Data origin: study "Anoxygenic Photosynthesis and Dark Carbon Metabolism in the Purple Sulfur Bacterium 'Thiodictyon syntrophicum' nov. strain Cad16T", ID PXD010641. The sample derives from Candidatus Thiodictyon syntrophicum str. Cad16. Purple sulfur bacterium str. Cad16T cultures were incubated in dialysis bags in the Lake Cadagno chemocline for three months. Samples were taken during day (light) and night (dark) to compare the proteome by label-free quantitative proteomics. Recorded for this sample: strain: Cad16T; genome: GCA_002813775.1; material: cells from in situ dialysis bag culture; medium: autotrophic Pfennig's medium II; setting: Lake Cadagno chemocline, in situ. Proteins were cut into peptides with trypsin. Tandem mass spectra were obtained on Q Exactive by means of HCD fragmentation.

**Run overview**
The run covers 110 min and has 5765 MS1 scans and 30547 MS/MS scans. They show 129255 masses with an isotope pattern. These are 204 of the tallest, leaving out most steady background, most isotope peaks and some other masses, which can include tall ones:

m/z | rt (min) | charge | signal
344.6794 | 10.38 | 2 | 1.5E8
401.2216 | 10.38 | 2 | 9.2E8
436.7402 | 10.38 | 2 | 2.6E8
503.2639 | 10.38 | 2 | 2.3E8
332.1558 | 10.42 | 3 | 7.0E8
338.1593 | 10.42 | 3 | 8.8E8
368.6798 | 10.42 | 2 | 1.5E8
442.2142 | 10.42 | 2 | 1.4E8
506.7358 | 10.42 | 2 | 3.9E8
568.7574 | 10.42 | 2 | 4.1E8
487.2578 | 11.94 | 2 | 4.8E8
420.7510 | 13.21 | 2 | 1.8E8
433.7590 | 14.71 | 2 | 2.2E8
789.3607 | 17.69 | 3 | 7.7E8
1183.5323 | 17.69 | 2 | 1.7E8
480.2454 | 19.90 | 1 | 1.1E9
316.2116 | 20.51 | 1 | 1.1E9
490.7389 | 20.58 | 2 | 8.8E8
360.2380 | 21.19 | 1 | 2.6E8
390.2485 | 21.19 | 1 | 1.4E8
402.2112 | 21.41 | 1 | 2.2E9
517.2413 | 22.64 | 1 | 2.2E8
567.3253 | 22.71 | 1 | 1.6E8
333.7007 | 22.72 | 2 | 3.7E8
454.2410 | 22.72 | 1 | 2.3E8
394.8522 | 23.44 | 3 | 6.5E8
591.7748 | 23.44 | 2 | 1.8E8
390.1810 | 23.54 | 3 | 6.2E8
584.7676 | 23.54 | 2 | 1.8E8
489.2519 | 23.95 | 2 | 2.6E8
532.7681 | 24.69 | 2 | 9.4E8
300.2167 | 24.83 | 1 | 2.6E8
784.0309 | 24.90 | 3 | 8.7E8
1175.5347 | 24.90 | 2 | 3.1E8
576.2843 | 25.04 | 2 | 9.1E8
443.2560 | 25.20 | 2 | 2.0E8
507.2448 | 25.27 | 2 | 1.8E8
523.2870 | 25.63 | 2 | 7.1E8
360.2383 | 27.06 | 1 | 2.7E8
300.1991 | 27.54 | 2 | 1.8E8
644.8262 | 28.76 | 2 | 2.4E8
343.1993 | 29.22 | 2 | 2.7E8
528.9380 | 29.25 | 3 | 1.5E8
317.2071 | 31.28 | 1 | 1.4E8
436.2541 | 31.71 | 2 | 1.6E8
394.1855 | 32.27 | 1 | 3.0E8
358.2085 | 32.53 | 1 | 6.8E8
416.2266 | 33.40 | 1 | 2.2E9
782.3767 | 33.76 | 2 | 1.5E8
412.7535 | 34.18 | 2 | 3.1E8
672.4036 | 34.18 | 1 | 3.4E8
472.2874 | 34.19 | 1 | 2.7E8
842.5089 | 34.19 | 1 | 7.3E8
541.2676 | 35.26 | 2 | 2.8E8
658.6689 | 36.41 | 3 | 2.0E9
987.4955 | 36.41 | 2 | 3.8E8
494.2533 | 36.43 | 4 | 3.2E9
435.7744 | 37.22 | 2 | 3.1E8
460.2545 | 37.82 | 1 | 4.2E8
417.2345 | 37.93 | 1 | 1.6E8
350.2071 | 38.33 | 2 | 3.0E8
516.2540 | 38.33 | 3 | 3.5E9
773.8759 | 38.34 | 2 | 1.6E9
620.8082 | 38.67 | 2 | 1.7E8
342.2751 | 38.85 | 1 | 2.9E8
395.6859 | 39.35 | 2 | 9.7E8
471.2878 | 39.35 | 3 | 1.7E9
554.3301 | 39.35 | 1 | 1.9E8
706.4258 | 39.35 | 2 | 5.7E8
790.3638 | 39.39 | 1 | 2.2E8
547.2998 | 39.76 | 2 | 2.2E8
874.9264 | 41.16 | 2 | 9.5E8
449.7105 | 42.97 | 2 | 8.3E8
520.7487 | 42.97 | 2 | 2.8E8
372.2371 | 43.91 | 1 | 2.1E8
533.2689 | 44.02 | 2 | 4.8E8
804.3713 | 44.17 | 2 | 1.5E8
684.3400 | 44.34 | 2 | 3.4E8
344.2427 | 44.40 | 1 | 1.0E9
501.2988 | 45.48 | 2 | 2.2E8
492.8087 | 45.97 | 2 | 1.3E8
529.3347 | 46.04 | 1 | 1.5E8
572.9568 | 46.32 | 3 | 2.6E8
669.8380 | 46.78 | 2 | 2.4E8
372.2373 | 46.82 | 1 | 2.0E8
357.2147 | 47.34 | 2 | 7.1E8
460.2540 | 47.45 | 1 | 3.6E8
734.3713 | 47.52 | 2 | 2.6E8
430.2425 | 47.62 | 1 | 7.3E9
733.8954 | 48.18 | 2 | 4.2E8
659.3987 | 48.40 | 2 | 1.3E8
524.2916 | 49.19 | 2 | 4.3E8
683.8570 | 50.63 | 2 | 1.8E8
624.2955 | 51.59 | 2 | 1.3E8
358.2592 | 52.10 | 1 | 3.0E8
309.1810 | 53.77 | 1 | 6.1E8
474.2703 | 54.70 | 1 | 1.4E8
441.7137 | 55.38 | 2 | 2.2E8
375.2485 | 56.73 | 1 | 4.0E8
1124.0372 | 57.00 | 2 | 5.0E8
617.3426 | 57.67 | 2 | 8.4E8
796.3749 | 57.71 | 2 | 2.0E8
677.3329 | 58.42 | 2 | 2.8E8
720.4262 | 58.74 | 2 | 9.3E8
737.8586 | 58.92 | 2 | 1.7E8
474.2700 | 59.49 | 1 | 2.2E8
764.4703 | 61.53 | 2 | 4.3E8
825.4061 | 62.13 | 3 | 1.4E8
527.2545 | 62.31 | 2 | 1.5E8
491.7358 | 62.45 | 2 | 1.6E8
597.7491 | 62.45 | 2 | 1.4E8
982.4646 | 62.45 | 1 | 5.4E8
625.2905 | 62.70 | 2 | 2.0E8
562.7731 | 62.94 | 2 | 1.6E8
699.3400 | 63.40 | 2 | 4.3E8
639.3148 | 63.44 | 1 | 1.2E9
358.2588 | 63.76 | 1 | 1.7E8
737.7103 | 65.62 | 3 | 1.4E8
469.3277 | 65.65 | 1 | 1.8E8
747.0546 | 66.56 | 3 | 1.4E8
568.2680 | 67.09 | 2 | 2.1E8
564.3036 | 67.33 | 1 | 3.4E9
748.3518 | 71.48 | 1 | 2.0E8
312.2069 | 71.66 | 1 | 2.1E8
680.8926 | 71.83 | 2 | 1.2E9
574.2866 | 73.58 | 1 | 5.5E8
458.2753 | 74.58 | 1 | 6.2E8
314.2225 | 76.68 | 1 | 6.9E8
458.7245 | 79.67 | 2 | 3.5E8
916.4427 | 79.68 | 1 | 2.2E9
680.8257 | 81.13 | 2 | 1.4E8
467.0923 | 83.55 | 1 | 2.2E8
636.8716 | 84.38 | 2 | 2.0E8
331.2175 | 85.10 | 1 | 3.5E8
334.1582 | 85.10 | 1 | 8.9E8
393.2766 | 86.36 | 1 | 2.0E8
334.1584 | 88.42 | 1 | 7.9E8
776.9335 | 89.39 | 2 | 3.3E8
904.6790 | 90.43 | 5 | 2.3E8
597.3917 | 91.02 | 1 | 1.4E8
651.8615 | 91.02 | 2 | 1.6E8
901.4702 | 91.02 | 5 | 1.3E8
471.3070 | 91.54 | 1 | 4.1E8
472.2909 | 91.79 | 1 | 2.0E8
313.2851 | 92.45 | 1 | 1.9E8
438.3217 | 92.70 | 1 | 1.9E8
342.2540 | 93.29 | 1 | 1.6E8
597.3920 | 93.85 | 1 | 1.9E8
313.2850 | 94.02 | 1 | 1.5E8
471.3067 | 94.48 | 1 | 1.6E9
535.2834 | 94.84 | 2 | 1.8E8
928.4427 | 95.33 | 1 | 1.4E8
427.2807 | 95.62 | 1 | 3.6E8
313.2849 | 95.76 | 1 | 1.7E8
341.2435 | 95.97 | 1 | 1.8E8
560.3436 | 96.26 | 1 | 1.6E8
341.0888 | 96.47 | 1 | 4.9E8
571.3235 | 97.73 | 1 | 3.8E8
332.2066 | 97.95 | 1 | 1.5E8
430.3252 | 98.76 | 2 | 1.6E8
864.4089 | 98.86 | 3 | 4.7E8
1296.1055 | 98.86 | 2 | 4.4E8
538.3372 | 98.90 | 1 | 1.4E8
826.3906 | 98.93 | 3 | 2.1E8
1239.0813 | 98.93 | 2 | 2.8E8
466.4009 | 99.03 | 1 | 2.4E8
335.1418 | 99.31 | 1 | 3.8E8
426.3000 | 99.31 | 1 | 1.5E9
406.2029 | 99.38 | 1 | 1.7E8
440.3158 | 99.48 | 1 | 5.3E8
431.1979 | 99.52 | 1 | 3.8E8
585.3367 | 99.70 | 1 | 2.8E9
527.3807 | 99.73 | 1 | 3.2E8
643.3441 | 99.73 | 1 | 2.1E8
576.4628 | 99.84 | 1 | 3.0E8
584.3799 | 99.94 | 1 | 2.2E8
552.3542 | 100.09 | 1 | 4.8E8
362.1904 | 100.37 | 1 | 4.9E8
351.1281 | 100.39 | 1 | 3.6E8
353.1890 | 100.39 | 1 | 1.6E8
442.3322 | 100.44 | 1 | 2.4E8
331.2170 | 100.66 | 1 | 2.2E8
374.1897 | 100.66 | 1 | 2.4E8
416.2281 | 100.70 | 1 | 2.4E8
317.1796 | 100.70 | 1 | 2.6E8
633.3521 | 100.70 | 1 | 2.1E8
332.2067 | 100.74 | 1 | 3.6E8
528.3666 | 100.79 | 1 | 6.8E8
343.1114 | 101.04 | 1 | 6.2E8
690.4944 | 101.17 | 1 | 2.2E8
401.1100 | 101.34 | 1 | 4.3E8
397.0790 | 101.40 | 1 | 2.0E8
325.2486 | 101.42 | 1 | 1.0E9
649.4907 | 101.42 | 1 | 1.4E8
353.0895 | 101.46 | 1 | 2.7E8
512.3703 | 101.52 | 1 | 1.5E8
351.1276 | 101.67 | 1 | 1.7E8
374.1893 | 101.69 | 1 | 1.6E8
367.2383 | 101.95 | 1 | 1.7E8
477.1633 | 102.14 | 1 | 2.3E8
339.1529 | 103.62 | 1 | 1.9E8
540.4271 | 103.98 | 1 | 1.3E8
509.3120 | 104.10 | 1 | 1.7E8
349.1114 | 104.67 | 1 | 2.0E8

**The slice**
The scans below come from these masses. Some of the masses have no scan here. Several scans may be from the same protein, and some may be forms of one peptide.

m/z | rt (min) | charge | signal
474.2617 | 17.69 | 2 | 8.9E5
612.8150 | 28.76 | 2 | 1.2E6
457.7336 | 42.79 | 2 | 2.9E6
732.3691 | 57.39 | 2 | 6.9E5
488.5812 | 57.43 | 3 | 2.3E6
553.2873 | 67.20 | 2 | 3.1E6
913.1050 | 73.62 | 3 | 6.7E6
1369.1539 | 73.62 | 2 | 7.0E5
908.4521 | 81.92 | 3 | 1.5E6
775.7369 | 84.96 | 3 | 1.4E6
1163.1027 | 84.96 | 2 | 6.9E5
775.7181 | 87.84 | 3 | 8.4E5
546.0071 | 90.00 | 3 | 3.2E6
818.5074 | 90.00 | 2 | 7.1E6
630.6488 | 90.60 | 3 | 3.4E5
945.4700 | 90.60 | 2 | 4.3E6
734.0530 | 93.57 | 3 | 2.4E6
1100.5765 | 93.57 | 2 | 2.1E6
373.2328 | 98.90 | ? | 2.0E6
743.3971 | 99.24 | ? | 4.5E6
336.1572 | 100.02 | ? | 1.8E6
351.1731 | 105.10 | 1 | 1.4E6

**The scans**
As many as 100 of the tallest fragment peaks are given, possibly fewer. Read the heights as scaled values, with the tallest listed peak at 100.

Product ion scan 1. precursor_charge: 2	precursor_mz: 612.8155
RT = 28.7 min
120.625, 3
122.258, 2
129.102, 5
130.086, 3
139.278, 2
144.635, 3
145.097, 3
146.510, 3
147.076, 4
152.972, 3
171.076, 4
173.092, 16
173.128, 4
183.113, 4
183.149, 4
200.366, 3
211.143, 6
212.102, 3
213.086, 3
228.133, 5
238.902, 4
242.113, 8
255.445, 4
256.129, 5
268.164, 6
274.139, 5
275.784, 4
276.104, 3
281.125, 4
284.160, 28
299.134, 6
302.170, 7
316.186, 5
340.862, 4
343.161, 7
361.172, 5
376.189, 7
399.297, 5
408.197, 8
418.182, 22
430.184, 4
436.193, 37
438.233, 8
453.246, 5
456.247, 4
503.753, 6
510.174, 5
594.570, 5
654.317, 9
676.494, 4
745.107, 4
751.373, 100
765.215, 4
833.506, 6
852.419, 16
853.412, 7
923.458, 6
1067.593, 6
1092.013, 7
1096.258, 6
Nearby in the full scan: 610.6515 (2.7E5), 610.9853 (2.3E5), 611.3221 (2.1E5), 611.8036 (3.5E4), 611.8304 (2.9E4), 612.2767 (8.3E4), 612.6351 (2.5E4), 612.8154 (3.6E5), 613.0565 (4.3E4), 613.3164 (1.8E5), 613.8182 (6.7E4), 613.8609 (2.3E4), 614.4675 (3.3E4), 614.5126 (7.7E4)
Match: LSTATPGGSHPLS
Estimated probability: 99%
Protein: Hydrogenase expression protein HupH (THSYN_28115, A0A2K8UFU7, Candidatus Thiodictyon)
Explained peaks:
m/z 316.186: y3
m/z 453.246: y4
m/z 654.317: y7
m/z 751.373: y8
m/z 376.189: y8^2
m/z 852.419: y9
m/z 923.458: y10
m/z 302.170: b3
m/z 503.753: b11^2
m/z 183.113: b2-H2O
m/z 284.160: b3-H2O
m/z 456.247: b5-H2O
m/z 173.128: a2
m/z 145.097: int. TA-CO
m/z 173.092: int. TA
m/z 183.149: int. PL-CO
m/z 211.143: int. PL
m/z 212.102: int. PGG
m/z 256.129: int. TPG
m/z 274.139: int. TAT
m/z 299.134: int. PGGS
m/z 361.172: int. STAT
m/z 436.193: int. PGGSH

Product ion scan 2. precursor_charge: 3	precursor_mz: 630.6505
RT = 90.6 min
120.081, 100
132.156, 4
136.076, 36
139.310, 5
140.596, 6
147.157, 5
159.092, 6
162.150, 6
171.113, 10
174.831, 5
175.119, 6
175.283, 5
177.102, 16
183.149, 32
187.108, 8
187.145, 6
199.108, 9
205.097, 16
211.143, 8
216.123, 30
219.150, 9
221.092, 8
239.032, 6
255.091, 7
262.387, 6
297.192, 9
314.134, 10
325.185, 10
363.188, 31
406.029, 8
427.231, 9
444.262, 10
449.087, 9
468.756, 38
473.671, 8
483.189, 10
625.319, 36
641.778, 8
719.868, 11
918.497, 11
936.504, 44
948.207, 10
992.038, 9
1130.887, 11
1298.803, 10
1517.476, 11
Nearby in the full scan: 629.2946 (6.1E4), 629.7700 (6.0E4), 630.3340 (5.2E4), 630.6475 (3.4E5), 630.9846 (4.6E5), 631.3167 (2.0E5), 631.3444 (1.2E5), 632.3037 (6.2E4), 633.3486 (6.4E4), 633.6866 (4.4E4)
Match: FGGPIYGFDPTIYVSEK
Estimated probability: 90%
Protein: 3-oxoacyl-[acyl-carrier-protein] synthase 2 (THSYN_16075, A0A2K8U9S1, Candidatus Thiodictyon)
Explained peaks:
m/z 363.188: y3
m/z 625.319: y5
m/z 936.504: y8
m/z 468.756: y8^2
m/z 205.097: b2
m/z 918.497: y8-H2O
m/z 177.102: a2
m/z 171.113: int. PT-CO
m/z 183.149: int. PI-CO
m/z 187.108: int. VS
m/z 199.108: int. PT
m/z 211.143: int. PI
m/z 221.092: int. YG
m/z 314.134: int. DPT
m/z 325.185: int. GGPI
m/z 483.189: int. YGFD
m/z 120.081: imm. F
m/z 136.076: imm. Y

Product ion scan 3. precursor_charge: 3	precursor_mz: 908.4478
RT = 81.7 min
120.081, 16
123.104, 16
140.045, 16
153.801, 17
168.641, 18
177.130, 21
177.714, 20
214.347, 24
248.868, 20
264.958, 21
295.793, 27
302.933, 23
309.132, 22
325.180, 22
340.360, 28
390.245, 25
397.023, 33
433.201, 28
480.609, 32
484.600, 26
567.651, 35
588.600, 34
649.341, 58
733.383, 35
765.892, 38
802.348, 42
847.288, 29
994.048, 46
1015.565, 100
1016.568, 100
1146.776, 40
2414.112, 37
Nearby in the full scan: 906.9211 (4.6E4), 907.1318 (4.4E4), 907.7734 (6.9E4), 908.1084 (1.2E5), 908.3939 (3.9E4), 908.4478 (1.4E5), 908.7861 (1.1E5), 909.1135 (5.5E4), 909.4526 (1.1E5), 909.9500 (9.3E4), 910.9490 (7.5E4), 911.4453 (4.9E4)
Match: HGYVDVMIAGGAEM[Oxidation]ATSPVGLGGFAAAR via the M+2 peak
Estimated probability: 55%
Alternative assignments: something unlisted (45%)
Protein: 3-oxoacyl-[acyl-carrier-protein] synthase 2 (THSYN_16075, A0A2K8U9S1, Candidatus Thiodictyon), if the peptide is right
Explained peaks:
m/z 649.341: y7
m/z 325.180: y7^2
m/z 1015.565: y11
m/z 802.348: b7
m/z 120.081: imm. F
m/z 1016.568: y11 13C

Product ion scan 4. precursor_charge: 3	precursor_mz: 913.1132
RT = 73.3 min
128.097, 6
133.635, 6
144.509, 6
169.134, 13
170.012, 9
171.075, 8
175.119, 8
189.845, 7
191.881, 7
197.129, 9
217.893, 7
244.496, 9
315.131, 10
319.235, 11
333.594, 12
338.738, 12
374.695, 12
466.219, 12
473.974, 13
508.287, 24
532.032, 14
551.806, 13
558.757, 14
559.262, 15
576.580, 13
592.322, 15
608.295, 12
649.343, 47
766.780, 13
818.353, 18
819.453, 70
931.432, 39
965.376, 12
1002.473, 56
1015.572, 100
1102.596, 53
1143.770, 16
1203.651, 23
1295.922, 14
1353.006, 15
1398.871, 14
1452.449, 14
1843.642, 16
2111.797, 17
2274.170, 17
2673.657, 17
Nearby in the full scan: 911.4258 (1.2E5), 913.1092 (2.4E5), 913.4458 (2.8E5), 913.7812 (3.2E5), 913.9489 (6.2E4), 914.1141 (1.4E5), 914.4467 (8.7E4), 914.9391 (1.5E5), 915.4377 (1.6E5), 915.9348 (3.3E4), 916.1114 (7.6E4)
Match: HGYVDVM[Oxidation]IAGGAEM[Oxidation]ATSPVGLGGFAAAR
Estimated probability: 90%
Protein: 3-oxoacyl-[acyl-carrier-protein] synthase 2 (THSYN_16075, A0A2K8U9S1, Candidatus Thiodictyon)
Explained peaks:
m/z 175.119: y1
m/z 592.322: y6
m/z 649.343: y7
m/z 819.453: y9
m/z 1015.572: y11
m/z 508.287: y11^2
m/z 1102.596: y12
m/z 551.806: y12^2
m/z 1203.651: y13
m/z 818.353: b7
m/z 931.432: b8
m/z 466.219: b8^2
m/z 1002.473: b9
m/z 558.757: b11^2
m/z 169.134: int. PV-CO
m/z 197.129: int. PV
m/z 315.131: int. GGAE
m/z 559.262: b11^2 13C

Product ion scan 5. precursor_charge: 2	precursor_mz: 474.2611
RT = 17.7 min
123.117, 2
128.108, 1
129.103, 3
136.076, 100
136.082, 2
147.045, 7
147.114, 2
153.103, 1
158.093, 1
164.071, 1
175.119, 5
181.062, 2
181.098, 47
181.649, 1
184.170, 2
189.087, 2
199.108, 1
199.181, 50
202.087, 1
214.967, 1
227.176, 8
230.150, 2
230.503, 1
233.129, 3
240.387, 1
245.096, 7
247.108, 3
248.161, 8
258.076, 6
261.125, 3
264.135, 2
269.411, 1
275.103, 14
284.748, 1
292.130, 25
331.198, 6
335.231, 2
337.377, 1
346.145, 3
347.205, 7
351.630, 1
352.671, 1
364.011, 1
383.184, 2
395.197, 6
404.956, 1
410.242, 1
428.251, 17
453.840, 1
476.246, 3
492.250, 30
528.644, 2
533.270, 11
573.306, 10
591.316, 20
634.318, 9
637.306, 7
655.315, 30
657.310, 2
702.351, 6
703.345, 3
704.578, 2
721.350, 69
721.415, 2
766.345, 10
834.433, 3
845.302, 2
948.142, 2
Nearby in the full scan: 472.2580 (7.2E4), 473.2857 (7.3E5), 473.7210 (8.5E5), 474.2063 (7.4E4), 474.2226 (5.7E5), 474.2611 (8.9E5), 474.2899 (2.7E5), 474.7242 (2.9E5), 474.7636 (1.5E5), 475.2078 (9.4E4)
Match: LISTGEATR
Estimated probability: 99%
Protein: Hydrogenase expression protein HupH (THSYN_28115, A0A2K8UFU7, Candidatus Thiodictyon)
Explained peaks:
m/z 175.119: y1
m/z 347.205: y3
m/z 476.246: y4
m/z 533.270: y5
m/z 634.318: y6
m/z 721.350: y7
m/z 834.433: y8
m/z 227.176: b2
m/z 158.093: y1-NH3
m/z 703.345: y7-H2O
m/z 199.181: a2

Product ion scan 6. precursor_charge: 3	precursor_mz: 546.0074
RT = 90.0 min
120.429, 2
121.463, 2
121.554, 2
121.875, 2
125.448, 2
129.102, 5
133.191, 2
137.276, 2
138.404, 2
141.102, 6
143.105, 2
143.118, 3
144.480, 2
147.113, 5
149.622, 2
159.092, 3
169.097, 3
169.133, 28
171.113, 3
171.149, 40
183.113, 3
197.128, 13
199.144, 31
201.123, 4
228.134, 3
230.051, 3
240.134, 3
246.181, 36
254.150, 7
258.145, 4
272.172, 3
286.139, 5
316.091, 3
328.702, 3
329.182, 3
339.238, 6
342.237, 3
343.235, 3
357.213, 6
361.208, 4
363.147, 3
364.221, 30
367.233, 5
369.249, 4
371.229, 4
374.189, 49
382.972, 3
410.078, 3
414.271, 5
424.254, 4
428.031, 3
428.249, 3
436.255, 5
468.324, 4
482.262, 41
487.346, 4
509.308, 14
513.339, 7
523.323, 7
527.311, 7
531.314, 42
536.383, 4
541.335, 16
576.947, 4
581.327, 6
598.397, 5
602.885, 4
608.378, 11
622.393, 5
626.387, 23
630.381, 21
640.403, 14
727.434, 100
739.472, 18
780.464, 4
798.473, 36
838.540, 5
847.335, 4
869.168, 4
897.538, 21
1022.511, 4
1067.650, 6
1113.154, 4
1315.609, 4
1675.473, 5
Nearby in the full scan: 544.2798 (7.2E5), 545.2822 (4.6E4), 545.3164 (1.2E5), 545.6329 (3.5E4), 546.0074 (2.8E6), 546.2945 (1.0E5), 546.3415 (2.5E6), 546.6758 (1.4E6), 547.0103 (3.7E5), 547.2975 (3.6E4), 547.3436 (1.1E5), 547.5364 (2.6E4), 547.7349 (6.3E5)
Match: VVVTGLGLVAPVGLDVK
Estimated probability: 99%
Protein: 3-oxoacyl-[acyl-carrier-protein] synthase 2 (THSYN_16075, A0A2K8U9S1, Candidatus Thiodictyon)
Explained peaks:
m/z 147.113: y1
m/z 246.181: y2
m/z 361.208: y3
m/z 531.314: y5
m/z 630.381: y6
m/z 727.434: y7
m/z 364.221: y7^2
m/z 798.473: y8
m/z 897.538: y9
m/z 1067.650: y11
m/z 199.144: b2
m/z 626.387: b7
m/z 739.472: b8
m/z 838.540: b9
m/z 129.102: y1-H2O
m/z 780.464: y8-H2O
m/z 608.378: b7-H2O
m/z 171.149: a2
m/z 141.102: int. AP-CO
m/z 143.118: int. GL-CO
m/z 169.097: int. AP
m/z 169.133: int. PV-CO
m/z 171.113: int. GL
m/z 183.113: int. VT-H2O
m/z 197.128: int. PV
m/z 201.123: int. VT
m/z 228.134: int. GLG
m/z 240.134: int. VTG-H2O
m/z 254.150: int. PVG
m/z 258.145: int. VTG
m/z 286.139: int. GLD
m/z 329.182: int. TGLG
m/z 357.213: int. VVTG
m/z 367.233: int. VAPV
m/z 371.229: int. VTGL
m/z 482.262: int. PVGLD
m/z 581.327: int. PVGLDV

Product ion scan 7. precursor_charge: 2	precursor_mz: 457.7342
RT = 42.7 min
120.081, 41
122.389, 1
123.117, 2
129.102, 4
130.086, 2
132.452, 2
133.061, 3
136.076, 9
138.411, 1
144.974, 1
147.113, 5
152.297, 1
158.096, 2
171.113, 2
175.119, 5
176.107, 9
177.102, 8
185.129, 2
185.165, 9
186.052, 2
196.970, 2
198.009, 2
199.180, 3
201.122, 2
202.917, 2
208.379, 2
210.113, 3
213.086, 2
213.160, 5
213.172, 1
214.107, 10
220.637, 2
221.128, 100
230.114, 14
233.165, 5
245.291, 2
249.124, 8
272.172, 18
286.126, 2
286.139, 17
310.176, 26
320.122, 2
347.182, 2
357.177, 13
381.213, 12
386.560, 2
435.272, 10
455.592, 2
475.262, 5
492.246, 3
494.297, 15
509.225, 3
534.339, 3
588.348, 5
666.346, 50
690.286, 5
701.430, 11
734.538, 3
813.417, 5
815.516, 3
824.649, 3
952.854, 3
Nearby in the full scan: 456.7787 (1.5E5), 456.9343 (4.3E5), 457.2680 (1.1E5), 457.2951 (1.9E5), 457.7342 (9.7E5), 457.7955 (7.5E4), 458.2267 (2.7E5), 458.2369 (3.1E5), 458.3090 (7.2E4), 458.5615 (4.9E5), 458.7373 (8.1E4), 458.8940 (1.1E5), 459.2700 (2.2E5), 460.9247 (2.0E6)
Match: TFGDLAYK
Estimated probability: 99%
Protein: 3-oxoacyl-[acyl-carrier-protein] synthase 2 (THSYN_16075, A0A2K8U9S1, Candidatus Thiodictyon)
Explained peaks:
m/z 147.113: y1
m/z 310.176: y2
m/z 381.213: y3
m/z 494.297: y4
m/z 666.346: y6
m/z 813.417: y7
m/z 249.124: b2
m/z 129.102: y1-H2O
m/z 130.086: y1-NH3
m/z 221.128: a2
m/z 185.129: int. LA
m/z 286.139: int. GDL
m/z 320.122: int. FGD
m/z 357.177: int. GDLA
m/z 120.081: imm. F
m/z 136.076: imm. Y

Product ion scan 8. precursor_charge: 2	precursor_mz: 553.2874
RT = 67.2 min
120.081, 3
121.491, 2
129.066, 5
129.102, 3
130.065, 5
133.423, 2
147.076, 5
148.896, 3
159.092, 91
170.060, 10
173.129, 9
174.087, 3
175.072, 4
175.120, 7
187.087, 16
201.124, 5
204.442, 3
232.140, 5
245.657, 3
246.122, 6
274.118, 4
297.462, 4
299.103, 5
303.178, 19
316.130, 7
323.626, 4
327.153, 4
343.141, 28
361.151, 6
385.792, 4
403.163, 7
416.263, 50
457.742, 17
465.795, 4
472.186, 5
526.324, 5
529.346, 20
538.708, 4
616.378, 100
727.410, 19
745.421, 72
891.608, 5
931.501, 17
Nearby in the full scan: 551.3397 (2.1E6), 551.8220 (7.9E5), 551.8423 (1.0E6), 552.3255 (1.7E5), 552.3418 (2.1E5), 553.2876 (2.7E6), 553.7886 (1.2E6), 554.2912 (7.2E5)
Match: SSWESILAGR
Estimated probability: 99%
Protein: 3-oxoacyl-[acyl-carrier-protein] synthase 2 (THSYN_16075, A0A2K8U9S1, Candidatus Thiodictyon)
Explained peaks:
m/z 175.120: y1
m/z 232.140: y2
m/z 303.178: y3
m/z 416.263: y4
m/z 529.346: y5
m/z 616.378: y6
m/z 745.421: y7
m/z 931.501: y8
m/z 175.072: b2
m/z 361.151: b3
m/z 727.410: y7-H2O
m/z 457.742: y8-NH3^2
m/z 343.141: b3-H2O
m/z 472.186: b4-H2O
m/z 147.076: a2
m/z 129.066: int. AG
m/z 173.129: int. SI-CO
m/z 201.124: int. SI
m/z 246.122: int. SW-CO
m/z 274.118: int. SW
m/z 316.130: int. WE
m/z 403.163: int. SWE
m/z 159.092: imm. W

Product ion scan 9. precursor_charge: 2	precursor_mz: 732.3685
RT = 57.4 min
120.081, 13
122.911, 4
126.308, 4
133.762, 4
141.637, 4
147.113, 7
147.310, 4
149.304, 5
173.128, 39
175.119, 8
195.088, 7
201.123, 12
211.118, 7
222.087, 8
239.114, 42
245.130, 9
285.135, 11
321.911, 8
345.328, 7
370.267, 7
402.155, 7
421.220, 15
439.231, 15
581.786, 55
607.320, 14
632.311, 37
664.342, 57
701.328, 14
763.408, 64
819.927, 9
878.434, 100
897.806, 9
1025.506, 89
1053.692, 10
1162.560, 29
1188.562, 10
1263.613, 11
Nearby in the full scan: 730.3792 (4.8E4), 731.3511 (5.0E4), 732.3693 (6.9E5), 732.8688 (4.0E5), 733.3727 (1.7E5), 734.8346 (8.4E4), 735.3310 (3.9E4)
Match: SITHFDVGPFSTR
Estimated probability: 99%
Protein: 3-oxoacyl-[acyl-carrier-protein] synthase 2 (THSYN_16075, A0A2K8U9S1, Candidatus Thiodictyon)
Explained peaks:
m/z 175.119: y1
m/z 607.320: y5
m/z 664.342: y6
m/z 763.408: y7
m/z 878.434: y8
m/z 1025.506: y9
m/z 1162.560: y10
m/z 581.786: y10^2
m/z 1263.613: y11
m/z 632.311: y11^2
m/z 201.123: b2
m/z 439.231: b4
m/z 701.328: b6
m/z 1188.562: b11
m/z 421.220: b4-H2O
m/z 173.128: a2
m/z 211.118: int. TH-CO
m/z 239.114: int. TH
m/z 245.130: int. PF
m/z 285.135: int. HF
m/z 120.081: imm. F

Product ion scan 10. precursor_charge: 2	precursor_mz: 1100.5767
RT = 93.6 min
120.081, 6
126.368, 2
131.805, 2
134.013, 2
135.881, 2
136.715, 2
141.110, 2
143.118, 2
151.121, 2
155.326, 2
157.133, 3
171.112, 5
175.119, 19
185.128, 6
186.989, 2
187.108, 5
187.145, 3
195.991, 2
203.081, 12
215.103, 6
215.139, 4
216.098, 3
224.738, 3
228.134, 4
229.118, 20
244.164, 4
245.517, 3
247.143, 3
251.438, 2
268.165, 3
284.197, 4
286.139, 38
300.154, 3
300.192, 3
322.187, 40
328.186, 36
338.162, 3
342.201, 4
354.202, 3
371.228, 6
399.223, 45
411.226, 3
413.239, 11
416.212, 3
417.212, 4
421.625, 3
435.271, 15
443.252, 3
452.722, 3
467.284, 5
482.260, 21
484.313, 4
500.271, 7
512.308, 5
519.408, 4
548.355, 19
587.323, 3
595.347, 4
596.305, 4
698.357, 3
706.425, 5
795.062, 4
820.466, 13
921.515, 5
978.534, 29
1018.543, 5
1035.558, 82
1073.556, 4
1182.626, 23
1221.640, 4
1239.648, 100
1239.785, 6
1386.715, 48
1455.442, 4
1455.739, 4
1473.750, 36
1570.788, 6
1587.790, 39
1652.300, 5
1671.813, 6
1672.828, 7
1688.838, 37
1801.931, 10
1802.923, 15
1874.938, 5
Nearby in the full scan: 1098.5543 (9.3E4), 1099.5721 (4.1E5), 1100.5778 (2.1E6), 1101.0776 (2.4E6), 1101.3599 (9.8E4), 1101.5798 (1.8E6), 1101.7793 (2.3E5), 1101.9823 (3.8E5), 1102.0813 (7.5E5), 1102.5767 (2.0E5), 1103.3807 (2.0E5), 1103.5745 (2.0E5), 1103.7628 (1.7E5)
Match: IDVALTNSFGFGGTNGTLIFR
Estimated probability: 99%
Protein: 3-oxoacyl-[acyl-carrier-protein] synthase 2 (THSYN_16075, A0A2K8U9S1, Candidatus Thiodictyon)
Explained peaks:
m/z 175.119: y1
m/z 322.187: y2
m/z 435.271: y3
m/z 548.355: y4
m/z 706.425: y6
m/z 820.466: y7
m/z 921.515: y8
m/z 978.534: y9
m/z 1035.558: y10
m/z 1182.626: y11
m/z 1239.648: y12
m/z 1386.715: y13
m/z 1473.750: y14
m/z 1587.790: y15
m/z 1688.838: y16
m/z 1801.931: y17
m/z 229.118: b2
m/z 328.186: b3
m/z 399.223: b4
m/z 512.308: b5
m/z 1221.640: y12-H2O
m/z 1455.739: y14-H2O
m/z 1671.813: y16-NH3
m/z 595.347: b6-H2O
m/z 300.192: a3
m/z 371.228: a4
m/z 484.313: a5
m/z 143.118: int. VA-CO
m/z 157.133: int. AL-CO
m/z 171.112: int. VA
m/z 185.128: int. AL
m/z 187.108: int. DV-CO
m/z 187.145: int. LT-CO
m/z 215.103: int. DV
m/z 215.139: int. LT
m/z 216.098: int. TN
m/z 284.197: int. VAL
m/z 286.139: int. DVA
m/z 416.212: int. LTNS
m/z 120.081: imm. F
m/z 1672.828: y16-NH3 13C
m/z 1802.923: y17 13C

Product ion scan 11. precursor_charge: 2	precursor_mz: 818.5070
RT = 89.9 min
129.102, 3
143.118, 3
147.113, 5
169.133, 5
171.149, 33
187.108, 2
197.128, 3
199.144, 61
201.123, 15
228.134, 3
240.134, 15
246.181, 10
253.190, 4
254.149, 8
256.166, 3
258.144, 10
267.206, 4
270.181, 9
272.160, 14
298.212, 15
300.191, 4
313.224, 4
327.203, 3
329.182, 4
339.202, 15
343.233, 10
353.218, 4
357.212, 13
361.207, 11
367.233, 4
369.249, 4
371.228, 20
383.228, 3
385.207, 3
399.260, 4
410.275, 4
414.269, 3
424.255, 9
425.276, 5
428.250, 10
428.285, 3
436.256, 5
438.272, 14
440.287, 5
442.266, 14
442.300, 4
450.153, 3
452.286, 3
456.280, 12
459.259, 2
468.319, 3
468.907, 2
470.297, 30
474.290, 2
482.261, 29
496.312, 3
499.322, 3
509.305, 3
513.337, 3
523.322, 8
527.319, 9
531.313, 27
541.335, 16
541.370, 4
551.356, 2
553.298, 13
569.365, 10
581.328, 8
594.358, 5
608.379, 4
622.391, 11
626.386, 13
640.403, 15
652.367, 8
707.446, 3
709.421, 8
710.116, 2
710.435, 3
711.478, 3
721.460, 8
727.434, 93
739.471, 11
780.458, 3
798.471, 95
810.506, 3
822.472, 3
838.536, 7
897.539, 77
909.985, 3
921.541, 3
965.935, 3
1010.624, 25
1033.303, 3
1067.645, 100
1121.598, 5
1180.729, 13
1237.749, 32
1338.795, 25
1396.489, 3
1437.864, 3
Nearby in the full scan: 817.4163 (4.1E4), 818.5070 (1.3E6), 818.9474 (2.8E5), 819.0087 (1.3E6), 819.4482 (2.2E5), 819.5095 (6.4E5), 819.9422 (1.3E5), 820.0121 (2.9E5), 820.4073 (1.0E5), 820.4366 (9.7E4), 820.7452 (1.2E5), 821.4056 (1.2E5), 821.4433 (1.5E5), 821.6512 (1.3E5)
Same neutral mass as scan 6, at another charge and at about the same time. Recurring here: scan 6's y1, y2, y3, y5, y7, y8, y9 and y11.
Match: VVVTGLGLVAPVGLDVK
Estimated probability: 99%
Protein: 3-oxoacyl-[acyl-carrier-protein] synthase 2 (THSYN_16075, A0A2K8U9S1, Candidatus Thiodictyon)
Explained peaks:
m/z 147.113: y1
m/z 246.181: y2
m/z 361.207: y3
m/z 474.290: y4
m/z 531.313: y5
m/z 727.434: y7
m/z 798.471: y8
m/z 897.539: y9
m/z 1010.624: y10
m/z 1067.645: y11
m/z 1180.729: y12
m/z 1237.749: y13
m/z 1338.795: y14
m/z 1437.864: y15
m/z 199.144: b2
m/z 298.212: b3
m/z 399.260: b4
m/z 456.280: b5
m/z 569.365: b6
m/z 626.386: b7
m/z 739.471: b8
m/z 838.536: b9
m/z 129.102: y1-H2O
m/z 709.421: y7-H2O
m/z 780.458: y8-H2O
m/z 710.435: y15-H2O^2
m/z 438.272: b5-H2O
m/z 551.356: b6-H2O
m/z 608.379: b7-H2O
m/z 721.460: b8-H2O
m/z 171.149: a2
m/z 428.285: a5
m/z 541.370: a6
m/z 711.478: a8
m/z 169.133: int. PV-CO
m/z 197.128: int. PV
m/z 201.123: int. VT
m/z 228.134: int. GLG
m/z 240.134: int. VTG-H2O
m/z 254.149: int. PVG
m/z 258.144: int. VTG
m/z 270.181: int. GLV
m/z 272.160: int. TGL
m/z 300.191: int. VVT
m/z 329.182: int. TGLG
m/z 357.212: int. VVTG
m/z 367.233: int. VAPV
m/z 371.228: int. VTGL
m/z 385.207: int. VGLD
m/z 482.261: int. PVGLD
m/z 581.328: int. PVGLDV

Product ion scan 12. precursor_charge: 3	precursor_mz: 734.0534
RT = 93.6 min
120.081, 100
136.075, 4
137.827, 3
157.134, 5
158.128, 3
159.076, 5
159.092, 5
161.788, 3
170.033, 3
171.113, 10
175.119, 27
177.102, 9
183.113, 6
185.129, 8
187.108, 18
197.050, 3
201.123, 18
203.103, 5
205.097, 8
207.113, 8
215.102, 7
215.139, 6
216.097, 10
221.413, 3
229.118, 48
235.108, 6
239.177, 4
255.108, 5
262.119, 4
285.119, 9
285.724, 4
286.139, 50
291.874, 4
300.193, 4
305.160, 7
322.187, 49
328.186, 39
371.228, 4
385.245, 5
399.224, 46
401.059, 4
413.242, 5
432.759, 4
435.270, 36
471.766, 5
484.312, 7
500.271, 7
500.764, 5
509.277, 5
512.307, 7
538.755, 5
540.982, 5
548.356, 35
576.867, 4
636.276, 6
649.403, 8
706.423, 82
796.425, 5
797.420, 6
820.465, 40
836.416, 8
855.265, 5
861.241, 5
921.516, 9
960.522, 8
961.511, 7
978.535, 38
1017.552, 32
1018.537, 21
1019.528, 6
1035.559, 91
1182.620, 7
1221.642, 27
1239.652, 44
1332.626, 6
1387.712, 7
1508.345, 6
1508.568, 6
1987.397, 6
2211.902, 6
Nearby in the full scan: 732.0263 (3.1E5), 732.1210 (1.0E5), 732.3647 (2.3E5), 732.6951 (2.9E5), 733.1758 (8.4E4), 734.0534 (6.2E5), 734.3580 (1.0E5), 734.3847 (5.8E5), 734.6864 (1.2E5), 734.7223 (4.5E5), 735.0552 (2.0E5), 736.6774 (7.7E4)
Same neutral mass as scan 10, at another charge and at about the same time. The peaks in common include that scan's y4, y6, y7, y8, y9, y10, y11 and y12.
Match: IDVALTNSFGFGGTNGTLIFR
Estimated probability: 99%
Protein: 3-oxoacyl-[acyl-carrier-protein] synthase 2 (THSYN_16075, A0A2K8U9S1, Candidatus Thiodictyon)
Explained peaks:
m/z 175.119: y1
m/z 322.187: y2
m/z 435.270: y3
m/z 548.356: y4
m/z 649.403: y5
m/z 706.423: y6
m/z 820.465: y7
m/z 921.516: y8
m/z 978.535: y9
m/z 1035.559: y10
m/z 1182.620: y11
m/z 1239.652: y12
m/z 229.118: b2
m/z 328.186: b3
m/z 399.224: b4
m/z 512.307: b5
m/z 305.160: y2-NH3
m/z 960.522: y9-H2O
m/z 1017.552: y10-H2O
m/z 509.277: y10-H2O^2
m/z 1221.642: y12-H2O
m/z 836.416: y16-NH3^2
m/z 796.425: b8-H2O
m/z 201.123: a2
m/z 300.193: a3
m/z 371.228: a4
m/z 484.312: a5
m/z 157.134: int. AL-CO
m/z 159.076: int. GT
m/z 171.113: int. VA
m/z 177.102: int. FG-CO
m/z 185.129: int. AL
m/z 187.108: int. DV-CO
m/z 205.097: int. FG
m/z 207.113: int. SF-CO
m/z 215.102: int. DV
m/z 215.139: int. LT
m/z 216.097: int. TN
m/z 235.108: int. SF
m/z 262.119: int. GFG
m/z 286.139: int. DVA
m/z 385.245: int. VALT
m/z 120.081: imm. F

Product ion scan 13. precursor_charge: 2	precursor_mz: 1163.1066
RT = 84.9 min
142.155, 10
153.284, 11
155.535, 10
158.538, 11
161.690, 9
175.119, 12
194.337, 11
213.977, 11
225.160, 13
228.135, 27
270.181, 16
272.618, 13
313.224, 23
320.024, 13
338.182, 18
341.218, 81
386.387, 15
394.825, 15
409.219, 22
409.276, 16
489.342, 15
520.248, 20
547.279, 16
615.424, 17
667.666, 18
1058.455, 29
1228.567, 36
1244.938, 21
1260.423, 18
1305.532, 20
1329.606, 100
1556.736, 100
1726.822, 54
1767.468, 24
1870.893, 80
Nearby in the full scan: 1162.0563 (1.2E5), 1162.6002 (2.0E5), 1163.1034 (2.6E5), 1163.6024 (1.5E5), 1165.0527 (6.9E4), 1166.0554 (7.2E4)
Match: IGVAIGSGIGGITGIENNYEAYR via the M+1 peak
Estimated probability: 90%
Protein: 3-oxoacyl-[acyl-carrier-protein] synthase 2 (THSYN_16075, A0A2K8U9S1, Candidatus Thiodictyon)
Explained peaks:
m/z 175.119: y1
m/z 338.182: y2
m/z 409.219: y3
m/z 1058.455: y8
m/z 1228.567: y10
m/z 1329.606: y11
m/z 1556.736: y14
m/z 1870.893: y18
m/z 270.181: b3
m/z 341.218: b4
m/z 520.248: y4-H2O
m/z 313.224: a4
m/z 228.135: int. GVA

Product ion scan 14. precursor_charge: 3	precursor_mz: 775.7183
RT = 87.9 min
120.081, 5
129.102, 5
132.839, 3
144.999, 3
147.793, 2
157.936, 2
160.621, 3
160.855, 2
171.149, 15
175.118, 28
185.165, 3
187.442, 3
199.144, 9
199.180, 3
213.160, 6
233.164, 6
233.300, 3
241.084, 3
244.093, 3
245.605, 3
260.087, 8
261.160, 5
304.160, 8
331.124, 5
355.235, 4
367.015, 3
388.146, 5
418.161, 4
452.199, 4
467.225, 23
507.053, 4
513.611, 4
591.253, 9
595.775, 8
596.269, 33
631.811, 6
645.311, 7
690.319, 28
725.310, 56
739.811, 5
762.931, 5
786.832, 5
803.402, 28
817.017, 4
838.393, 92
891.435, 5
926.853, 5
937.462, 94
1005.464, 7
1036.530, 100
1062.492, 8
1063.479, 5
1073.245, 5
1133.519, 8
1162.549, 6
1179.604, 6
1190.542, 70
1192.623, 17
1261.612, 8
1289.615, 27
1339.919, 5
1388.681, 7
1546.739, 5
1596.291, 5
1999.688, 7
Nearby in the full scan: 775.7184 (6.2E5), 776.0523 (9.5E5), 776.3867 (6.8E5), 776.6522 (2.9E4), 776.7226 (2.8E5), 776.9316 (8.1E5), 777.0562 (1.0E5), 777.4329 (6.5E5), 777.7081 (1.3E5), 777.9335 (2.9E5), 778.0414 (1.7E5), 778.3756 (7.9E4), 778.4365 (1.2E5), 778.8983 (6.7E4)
Match: DRDGFVLSDGAGVVVLEEYER
Estimated probability: 99%
Protein: 3-oxoacyl-[acyl-carrier-protein] synthase 2 (THSYN_16075, A0A2K8U9S1, Candidatus Thiodictyon)
Explained peaks:
m/z 175.118: y1
m/z 304.160: y2
m/z 467.225: y3
m/z 596.269: y4
m/z 725.310: y5
m/z 838.393: y6
m/z 937.462: y7
m/z 1036.530: y8
m/z 1192.623: y10
m/z 591.253: b5
m/z 690.319: b6
m/z 803.402: b7
m/z 1005.464: b9
m/z 1062.492: b10
m/z 1133.519: b11
m/z 1190.542: b12
m/z 595.775: b12^2
m/z 1289.615: b13
m/z 645.311: b13^2
m/z 1388.681: b14
m/z 1162.549: a12
m/z 1261.612: a13
m/z 171.149: int. VV-CO
m/z 185.165: int. VL-CO
m/z 199.144: int. VV
m/z 213.160: int. VL
m/z 244.093: int. DGA
m/z 260.087: int. SDG
m/z 331.124: int. SDGA
m/z 355.235: int. GVVV
m/z 120.081: imm. F

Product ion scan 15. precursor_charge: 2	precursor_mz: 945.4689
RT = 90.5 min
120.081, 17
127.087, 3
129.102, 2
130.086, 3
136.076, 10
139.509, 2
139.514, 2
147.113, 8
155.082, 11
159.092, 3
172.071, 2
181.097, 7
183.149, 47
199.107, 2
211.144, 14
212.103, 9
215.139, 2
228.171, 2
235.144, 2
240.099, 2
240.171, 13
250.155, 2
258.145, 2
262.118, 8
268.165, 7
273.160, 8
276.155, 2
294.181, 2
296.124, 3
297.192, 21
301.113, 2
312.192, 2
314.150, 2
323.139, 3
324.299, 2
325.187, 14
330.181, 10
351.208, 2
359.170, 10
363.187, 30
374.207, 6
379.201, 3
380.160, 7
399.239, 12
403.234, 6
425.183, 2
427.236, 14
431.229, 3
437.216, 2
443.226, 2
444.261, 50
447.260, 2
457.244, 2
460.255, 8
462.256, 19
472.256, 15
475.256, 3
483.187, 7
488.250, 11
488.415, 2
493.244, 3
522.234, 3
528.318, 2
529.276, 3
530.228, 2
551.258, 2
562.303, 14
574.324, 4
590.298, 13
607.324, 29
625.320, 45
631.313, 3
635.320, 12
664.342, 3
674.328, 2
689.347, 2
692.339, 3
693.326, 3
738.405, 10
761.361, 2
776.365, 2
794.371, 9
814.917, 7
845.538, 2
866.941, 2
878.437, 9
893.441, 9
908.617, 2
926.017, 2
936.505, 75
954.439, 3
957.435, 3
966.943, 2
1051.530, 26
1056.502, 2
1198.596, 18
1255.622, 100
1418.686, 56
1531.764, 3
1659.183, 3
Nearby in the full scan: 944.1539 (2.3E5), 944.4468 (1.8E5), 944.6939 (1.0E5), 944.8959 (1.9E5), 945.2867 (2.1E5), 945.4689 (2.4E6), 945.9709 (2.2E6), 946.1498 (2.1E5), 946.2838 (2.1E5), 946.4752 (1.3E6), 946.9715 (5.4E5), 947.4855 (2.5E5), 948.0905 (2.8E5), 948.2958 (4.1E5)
Same neutral mass as scan 2, in a different charge state and at about the same time. The peaks in common include that scan's y3, y5 and y8.
Match: FGGPIYGFDPTIYVSEK
Estimated probability: 99%
Protein: 3-oxoacyl-[acyl-carrier-protein] synthase 2 (THSYN_16075, A0A2K8U9S1, Candidatus Thiodictyon)
Explained peaks:
m/z 147.113: y1
m/z 276.155: y2
m/z 363.187: y3
m/z 462.256: y4
m/z 625.320: y5
m/z 738.405: y6
m/z 936.505: y8
m/z 1051.530: y9
m/z 1198.596: y10
m/z 1255.622: y11
m/z 1418.686: y12
m/z 1531.764: y13
m/z 814.917: y14^2
m/z 262.118: b3
m/z 359.170: b4
m/z 472.256: b5
m/z 635.320: b6
m/z 692.339: b7
m/z 954.439: b9
m/z 129.102: y1-H2O
m/z 130.086: y1-NH3
m/z 258.145: y2-H2O
m/z 674.328: b7-H2O
m/z 444.261: a5
m/z 607.324: a6
m/z 664.342: a7
m/z 127.087: int. GP-CO
m/z 155.082: int. GP
m/z 181.097: int. PT-H2O
m/z 183.149: int. PI-CO
m/z 199.107: int. PT
m/z 211.144: int. PI
m/z 212.103: int. GGP
m/z 215.139: int. TI
m/z 268.165: int. GPI
m/z 294.181: int. PTI-H2O
m/z 312.192: int. PTI
m/z 325.187: int. GGPI
m/z 374.207: int. PIY
m/z 431.229: int. GPIY
m/z 475.256: int. PTIY
m/z 483.187: int. YGFD
m/z 574.324: int. PTIYV
m/z 693.326: int. PIYGFD
m/z 120.081: imm. F
m/z 136.076: imm. Y

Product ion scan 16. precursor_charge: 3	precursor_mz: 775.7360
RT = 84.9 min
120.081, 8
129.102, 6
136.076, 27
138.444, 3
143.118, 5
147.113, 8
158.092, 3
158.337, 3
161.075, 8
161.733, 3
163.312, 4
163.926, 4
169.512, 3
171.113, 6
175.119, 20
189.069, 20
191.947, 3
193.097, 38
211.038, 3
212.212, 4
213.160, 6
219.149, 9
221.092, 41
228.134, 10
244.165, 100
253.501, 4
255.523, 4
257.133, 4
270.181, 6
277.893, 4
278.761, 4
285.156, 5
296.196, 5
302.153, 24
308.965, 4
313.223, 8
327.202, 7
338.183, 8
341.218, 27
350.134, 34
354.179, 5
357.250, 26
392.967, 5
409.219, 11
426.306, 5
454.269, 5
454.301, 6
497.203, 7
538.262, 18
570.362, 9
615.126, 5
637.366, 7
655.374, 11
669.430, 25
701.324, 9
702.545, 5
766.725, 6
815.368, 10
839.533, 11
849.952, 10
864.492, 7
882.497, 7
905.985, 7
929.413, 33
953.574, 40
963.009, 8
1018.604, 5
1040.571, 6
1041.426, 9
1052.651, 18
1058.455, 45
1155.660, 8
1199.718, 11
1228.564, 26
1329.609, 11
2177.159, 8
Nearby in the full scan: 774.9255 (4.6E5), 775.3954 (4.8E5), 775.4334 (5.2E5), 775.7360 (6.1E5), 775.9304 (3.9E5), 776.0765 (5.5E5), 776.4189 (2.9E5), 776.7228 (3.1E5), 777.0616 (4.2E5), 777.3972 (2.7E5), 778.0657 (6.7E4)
Match: IGVAIGSGIGGITGIENNYEAYR via the M+1 peak
Estimated probability: 99%
Protein: 3-oxoacyl-[acyl-carrier-protein] synthase 2 (THSYN_16075, A0A2K8U9S1, Candidatus Thiodictyon)
Explained peaks:
m/z 175.119: y1
m/z 338.183: y2
m/z 409.219: y3
m/z 538.262: y4
m/z 701.324: y5
m/z 815.368: y6
m/z 929.413: y7
m/z 1058.455: y8
m/z 1228.564: y10
m/z 1329.609: y11
m/z 171.113: b2
m/z 270.181: b3
m/z 341.218: b4
m/z 454.301: b5
m/z 655.374: b8
m/z 882.497: b11
m/z 158.092: y1-NH3
m/z 1041.426: y8-NH3
m/z 637.366: b8-H2O
m/z 864.492: b11-H2O
m/z 143.118: a2
m/z 313.223: a4
m/z 426.306: a5
m/z 228.134: int. GVA
m/z 285.156: int. GIGG
m/z 136.076: imm. Y

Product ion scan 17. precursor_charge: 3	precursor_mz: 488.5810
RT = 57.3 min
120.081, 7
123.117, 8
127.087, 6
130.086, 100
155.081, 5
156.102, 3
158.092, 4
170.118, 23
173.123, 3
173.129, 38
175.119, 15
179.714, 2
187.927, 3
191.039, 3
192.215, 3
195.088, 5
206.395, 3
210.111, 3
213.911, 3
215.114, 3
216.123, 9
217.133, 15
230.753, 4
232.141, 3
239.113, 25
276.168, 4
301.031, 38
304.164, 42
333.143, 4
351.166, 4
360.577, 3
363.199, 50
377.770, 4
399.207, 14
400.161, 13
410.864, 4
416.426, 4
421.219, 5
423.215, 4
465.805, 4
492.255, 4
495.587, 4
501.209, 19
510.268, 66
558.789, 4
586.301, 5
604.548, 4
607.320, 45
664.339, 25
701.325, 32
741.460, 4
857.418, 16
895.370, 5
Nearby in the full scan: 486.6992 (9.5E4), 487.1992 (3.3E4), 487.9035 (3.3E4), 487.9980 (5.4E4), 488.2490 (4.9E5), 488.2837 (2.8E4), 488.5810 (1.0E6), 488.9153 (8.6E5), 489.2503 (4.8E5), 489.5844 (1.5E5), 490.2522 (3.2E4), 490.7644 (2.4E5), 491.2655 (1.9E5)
The same neutral mass as scan 9, at another charge and at about the same time. Recurring here: that scan's b6, y1, y5 and y6.
Match: SITHFDVGPFSTR
Estimated probability: 99%
Protein: 3-oxoacyl-[acyl-carrier-protein] synthase 2 (THSYN_16075, A0A2K8U9S1, Candidatus Thiodictyon)
Explained peaks:
m/z 175.119: y1
m/z 276.168: y2
m/z 363.199: y3
m/z 510.268: y4
m/z 607.320: y5
m/z 304.164: y5^2
m/z 664.339: y6
m/z 586.301: b5
m/z 701.325: b6
m/z 351.166: b6^2
m/z 857.418: b8
m/z 158.092: y1-NH3
m/z 492.255: y4-H2O
m/z 421.219: b4-H2O
m/z 173.129: a2
m/z 127.087: int. GP-CO
m/z 155.081: int. GP
m/z 239.113: int. TH
m/z 400.161: int. HFD
m/z 501.209: int. THFD
m/z 120.081: imm. F

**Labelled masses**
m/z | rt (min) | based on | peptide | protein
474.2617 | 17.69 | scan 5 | LISTGEATR | Hydrogenase expression protein HupH (A0A2K8UFU7)
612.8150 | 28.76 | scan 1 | LSTATPGGSHPLS | Hydrogenase expression protein HupH (A0A2K8UFU7)
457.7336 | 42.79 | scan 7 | TFGDLAYK | 3-oxoacyl-[acyl-carrier-protein] synthase 2 (A0A2K8U9S1)
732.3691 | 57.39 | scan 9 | SITHFDVGPFSTR | 3-oxoacyl-[acyl-carrier-protein] synthase 2 (A0A2K8U9S1)
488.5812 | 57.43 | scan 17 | SITHFDVGPFSTR | 3-oxoacyl-[acyl-carrier-protein] synthase 2 (A0A2K8U9S1)
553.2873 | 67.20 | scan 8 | SSWESILAGR | 3-oxoacyl-[acyl-carrier-protein] synthase 2 (A0A2K8U9S1)
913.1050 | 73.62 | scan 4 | HGYVDVM[Oxidation]IAGGAEM[Oxidation]ATSPVGLGGFAAAR | 3-oxoacyl-[acyl-carrier-protein] synthase 2 (A0A2K8U9S1)
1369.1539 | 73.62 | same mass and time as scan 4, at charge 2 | HGYVDVM[Oxidation]IAGGAEM[Oxidation]ATSPVGLGGFAAAR | 3-oxoacyl-[acyl-carrier-protein] synthase 2 (A0A2K8U9S1)
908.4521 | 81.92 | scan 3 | HGYVDVMIAGGAEM[Oxidation]ATSPVGLGGFAAAR via the M+2 peak (uncertain) | 3-oxoacyl-[acyl-carrier-protein] synthase 2 (A0A2K8U9S1), if the peptide is right
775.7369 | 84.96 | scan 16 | IGVAIGSGIGGITGIENNYEAYR via the M+1 peak | 3-oxoacyl-[acyl-carrier-protein] synthase 2 (A0A2K8U9S1)
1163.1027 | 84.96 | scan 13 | IGVAIGSGIGGITGIENNYEAYR via the M+1 peak | 3-oxoacyl-[acyl-carrier-protein] synthase 2 (A0A2K8U9S1)
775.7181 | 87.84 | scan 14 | DRDGFVLSDGAGVVVLEEYER | 3-oxoacyl-[acyl-carrier-protein] synthase 2 (A0A2K8U9S1)
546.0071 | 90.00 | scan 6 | VVVTGLGLVAPVGLDVK | 3-oxoacyl-[acyl-carrier-protein] synthase 2 (A0A2K8U9S1)
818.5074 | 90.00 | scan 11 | VVVTGLGLVAPVGLDVK | 3-oxoacyl-[acyl-carrier-protein] synthase 2 (A0A2K8U9S1)
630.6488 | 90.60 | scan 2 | FGGPIYGFDPTIYVSEK | 3-oxoacyl-[acyl-carrier-protein] synthase 2 (A0A2K8U9S1)
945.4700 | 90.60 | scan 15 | FGGPIYGFDPTIYVSEK | 3-oxoacyl-[acyl-carrier-protein] synthase 2 (A0A2K8U9S1)
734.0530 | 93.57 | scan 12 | IDVALTNSFGFGGTNGTLIFR | 3-oxoacyl-[acyl-carrier-protein] synthase 2 (A0A2K8U9S1)
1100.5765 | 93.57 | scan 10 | IDVALTNSFGFGGTNGTLIFR | 3-oxoacyl-[acyl-carrier-protein] synthase 2 (A0A2K8U9S1)
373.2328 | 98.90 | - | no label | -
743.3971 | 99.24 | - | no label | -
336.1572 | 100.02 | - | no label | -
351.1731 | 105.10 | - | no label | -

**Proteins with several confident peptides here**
- Scans 1 and 5: 2 peptides of Hydrogenase expression protein HupH (THSYN_28115, A0A2K8UFU7, Candidatus Thiodictyon). These scans cover residues 36-44 and 133-145 of its 145 residues.
- Scans 2, 4, 6, 7, 8, 9, 10, 11, 12, 13, 14, 15, 16 and 17: 9 peptides of 3-oxoacyl-[acyl-carrier-protein] synthase 2 (THSYN_16075, A0A2K8U9S1, Candidatus Thiodictyon). These scans cover residues 6-32, 37-66, 101-123, 180-207, 226-246, 322-329 and 390-410 of its 412 residues. Scan 3 may belong here too.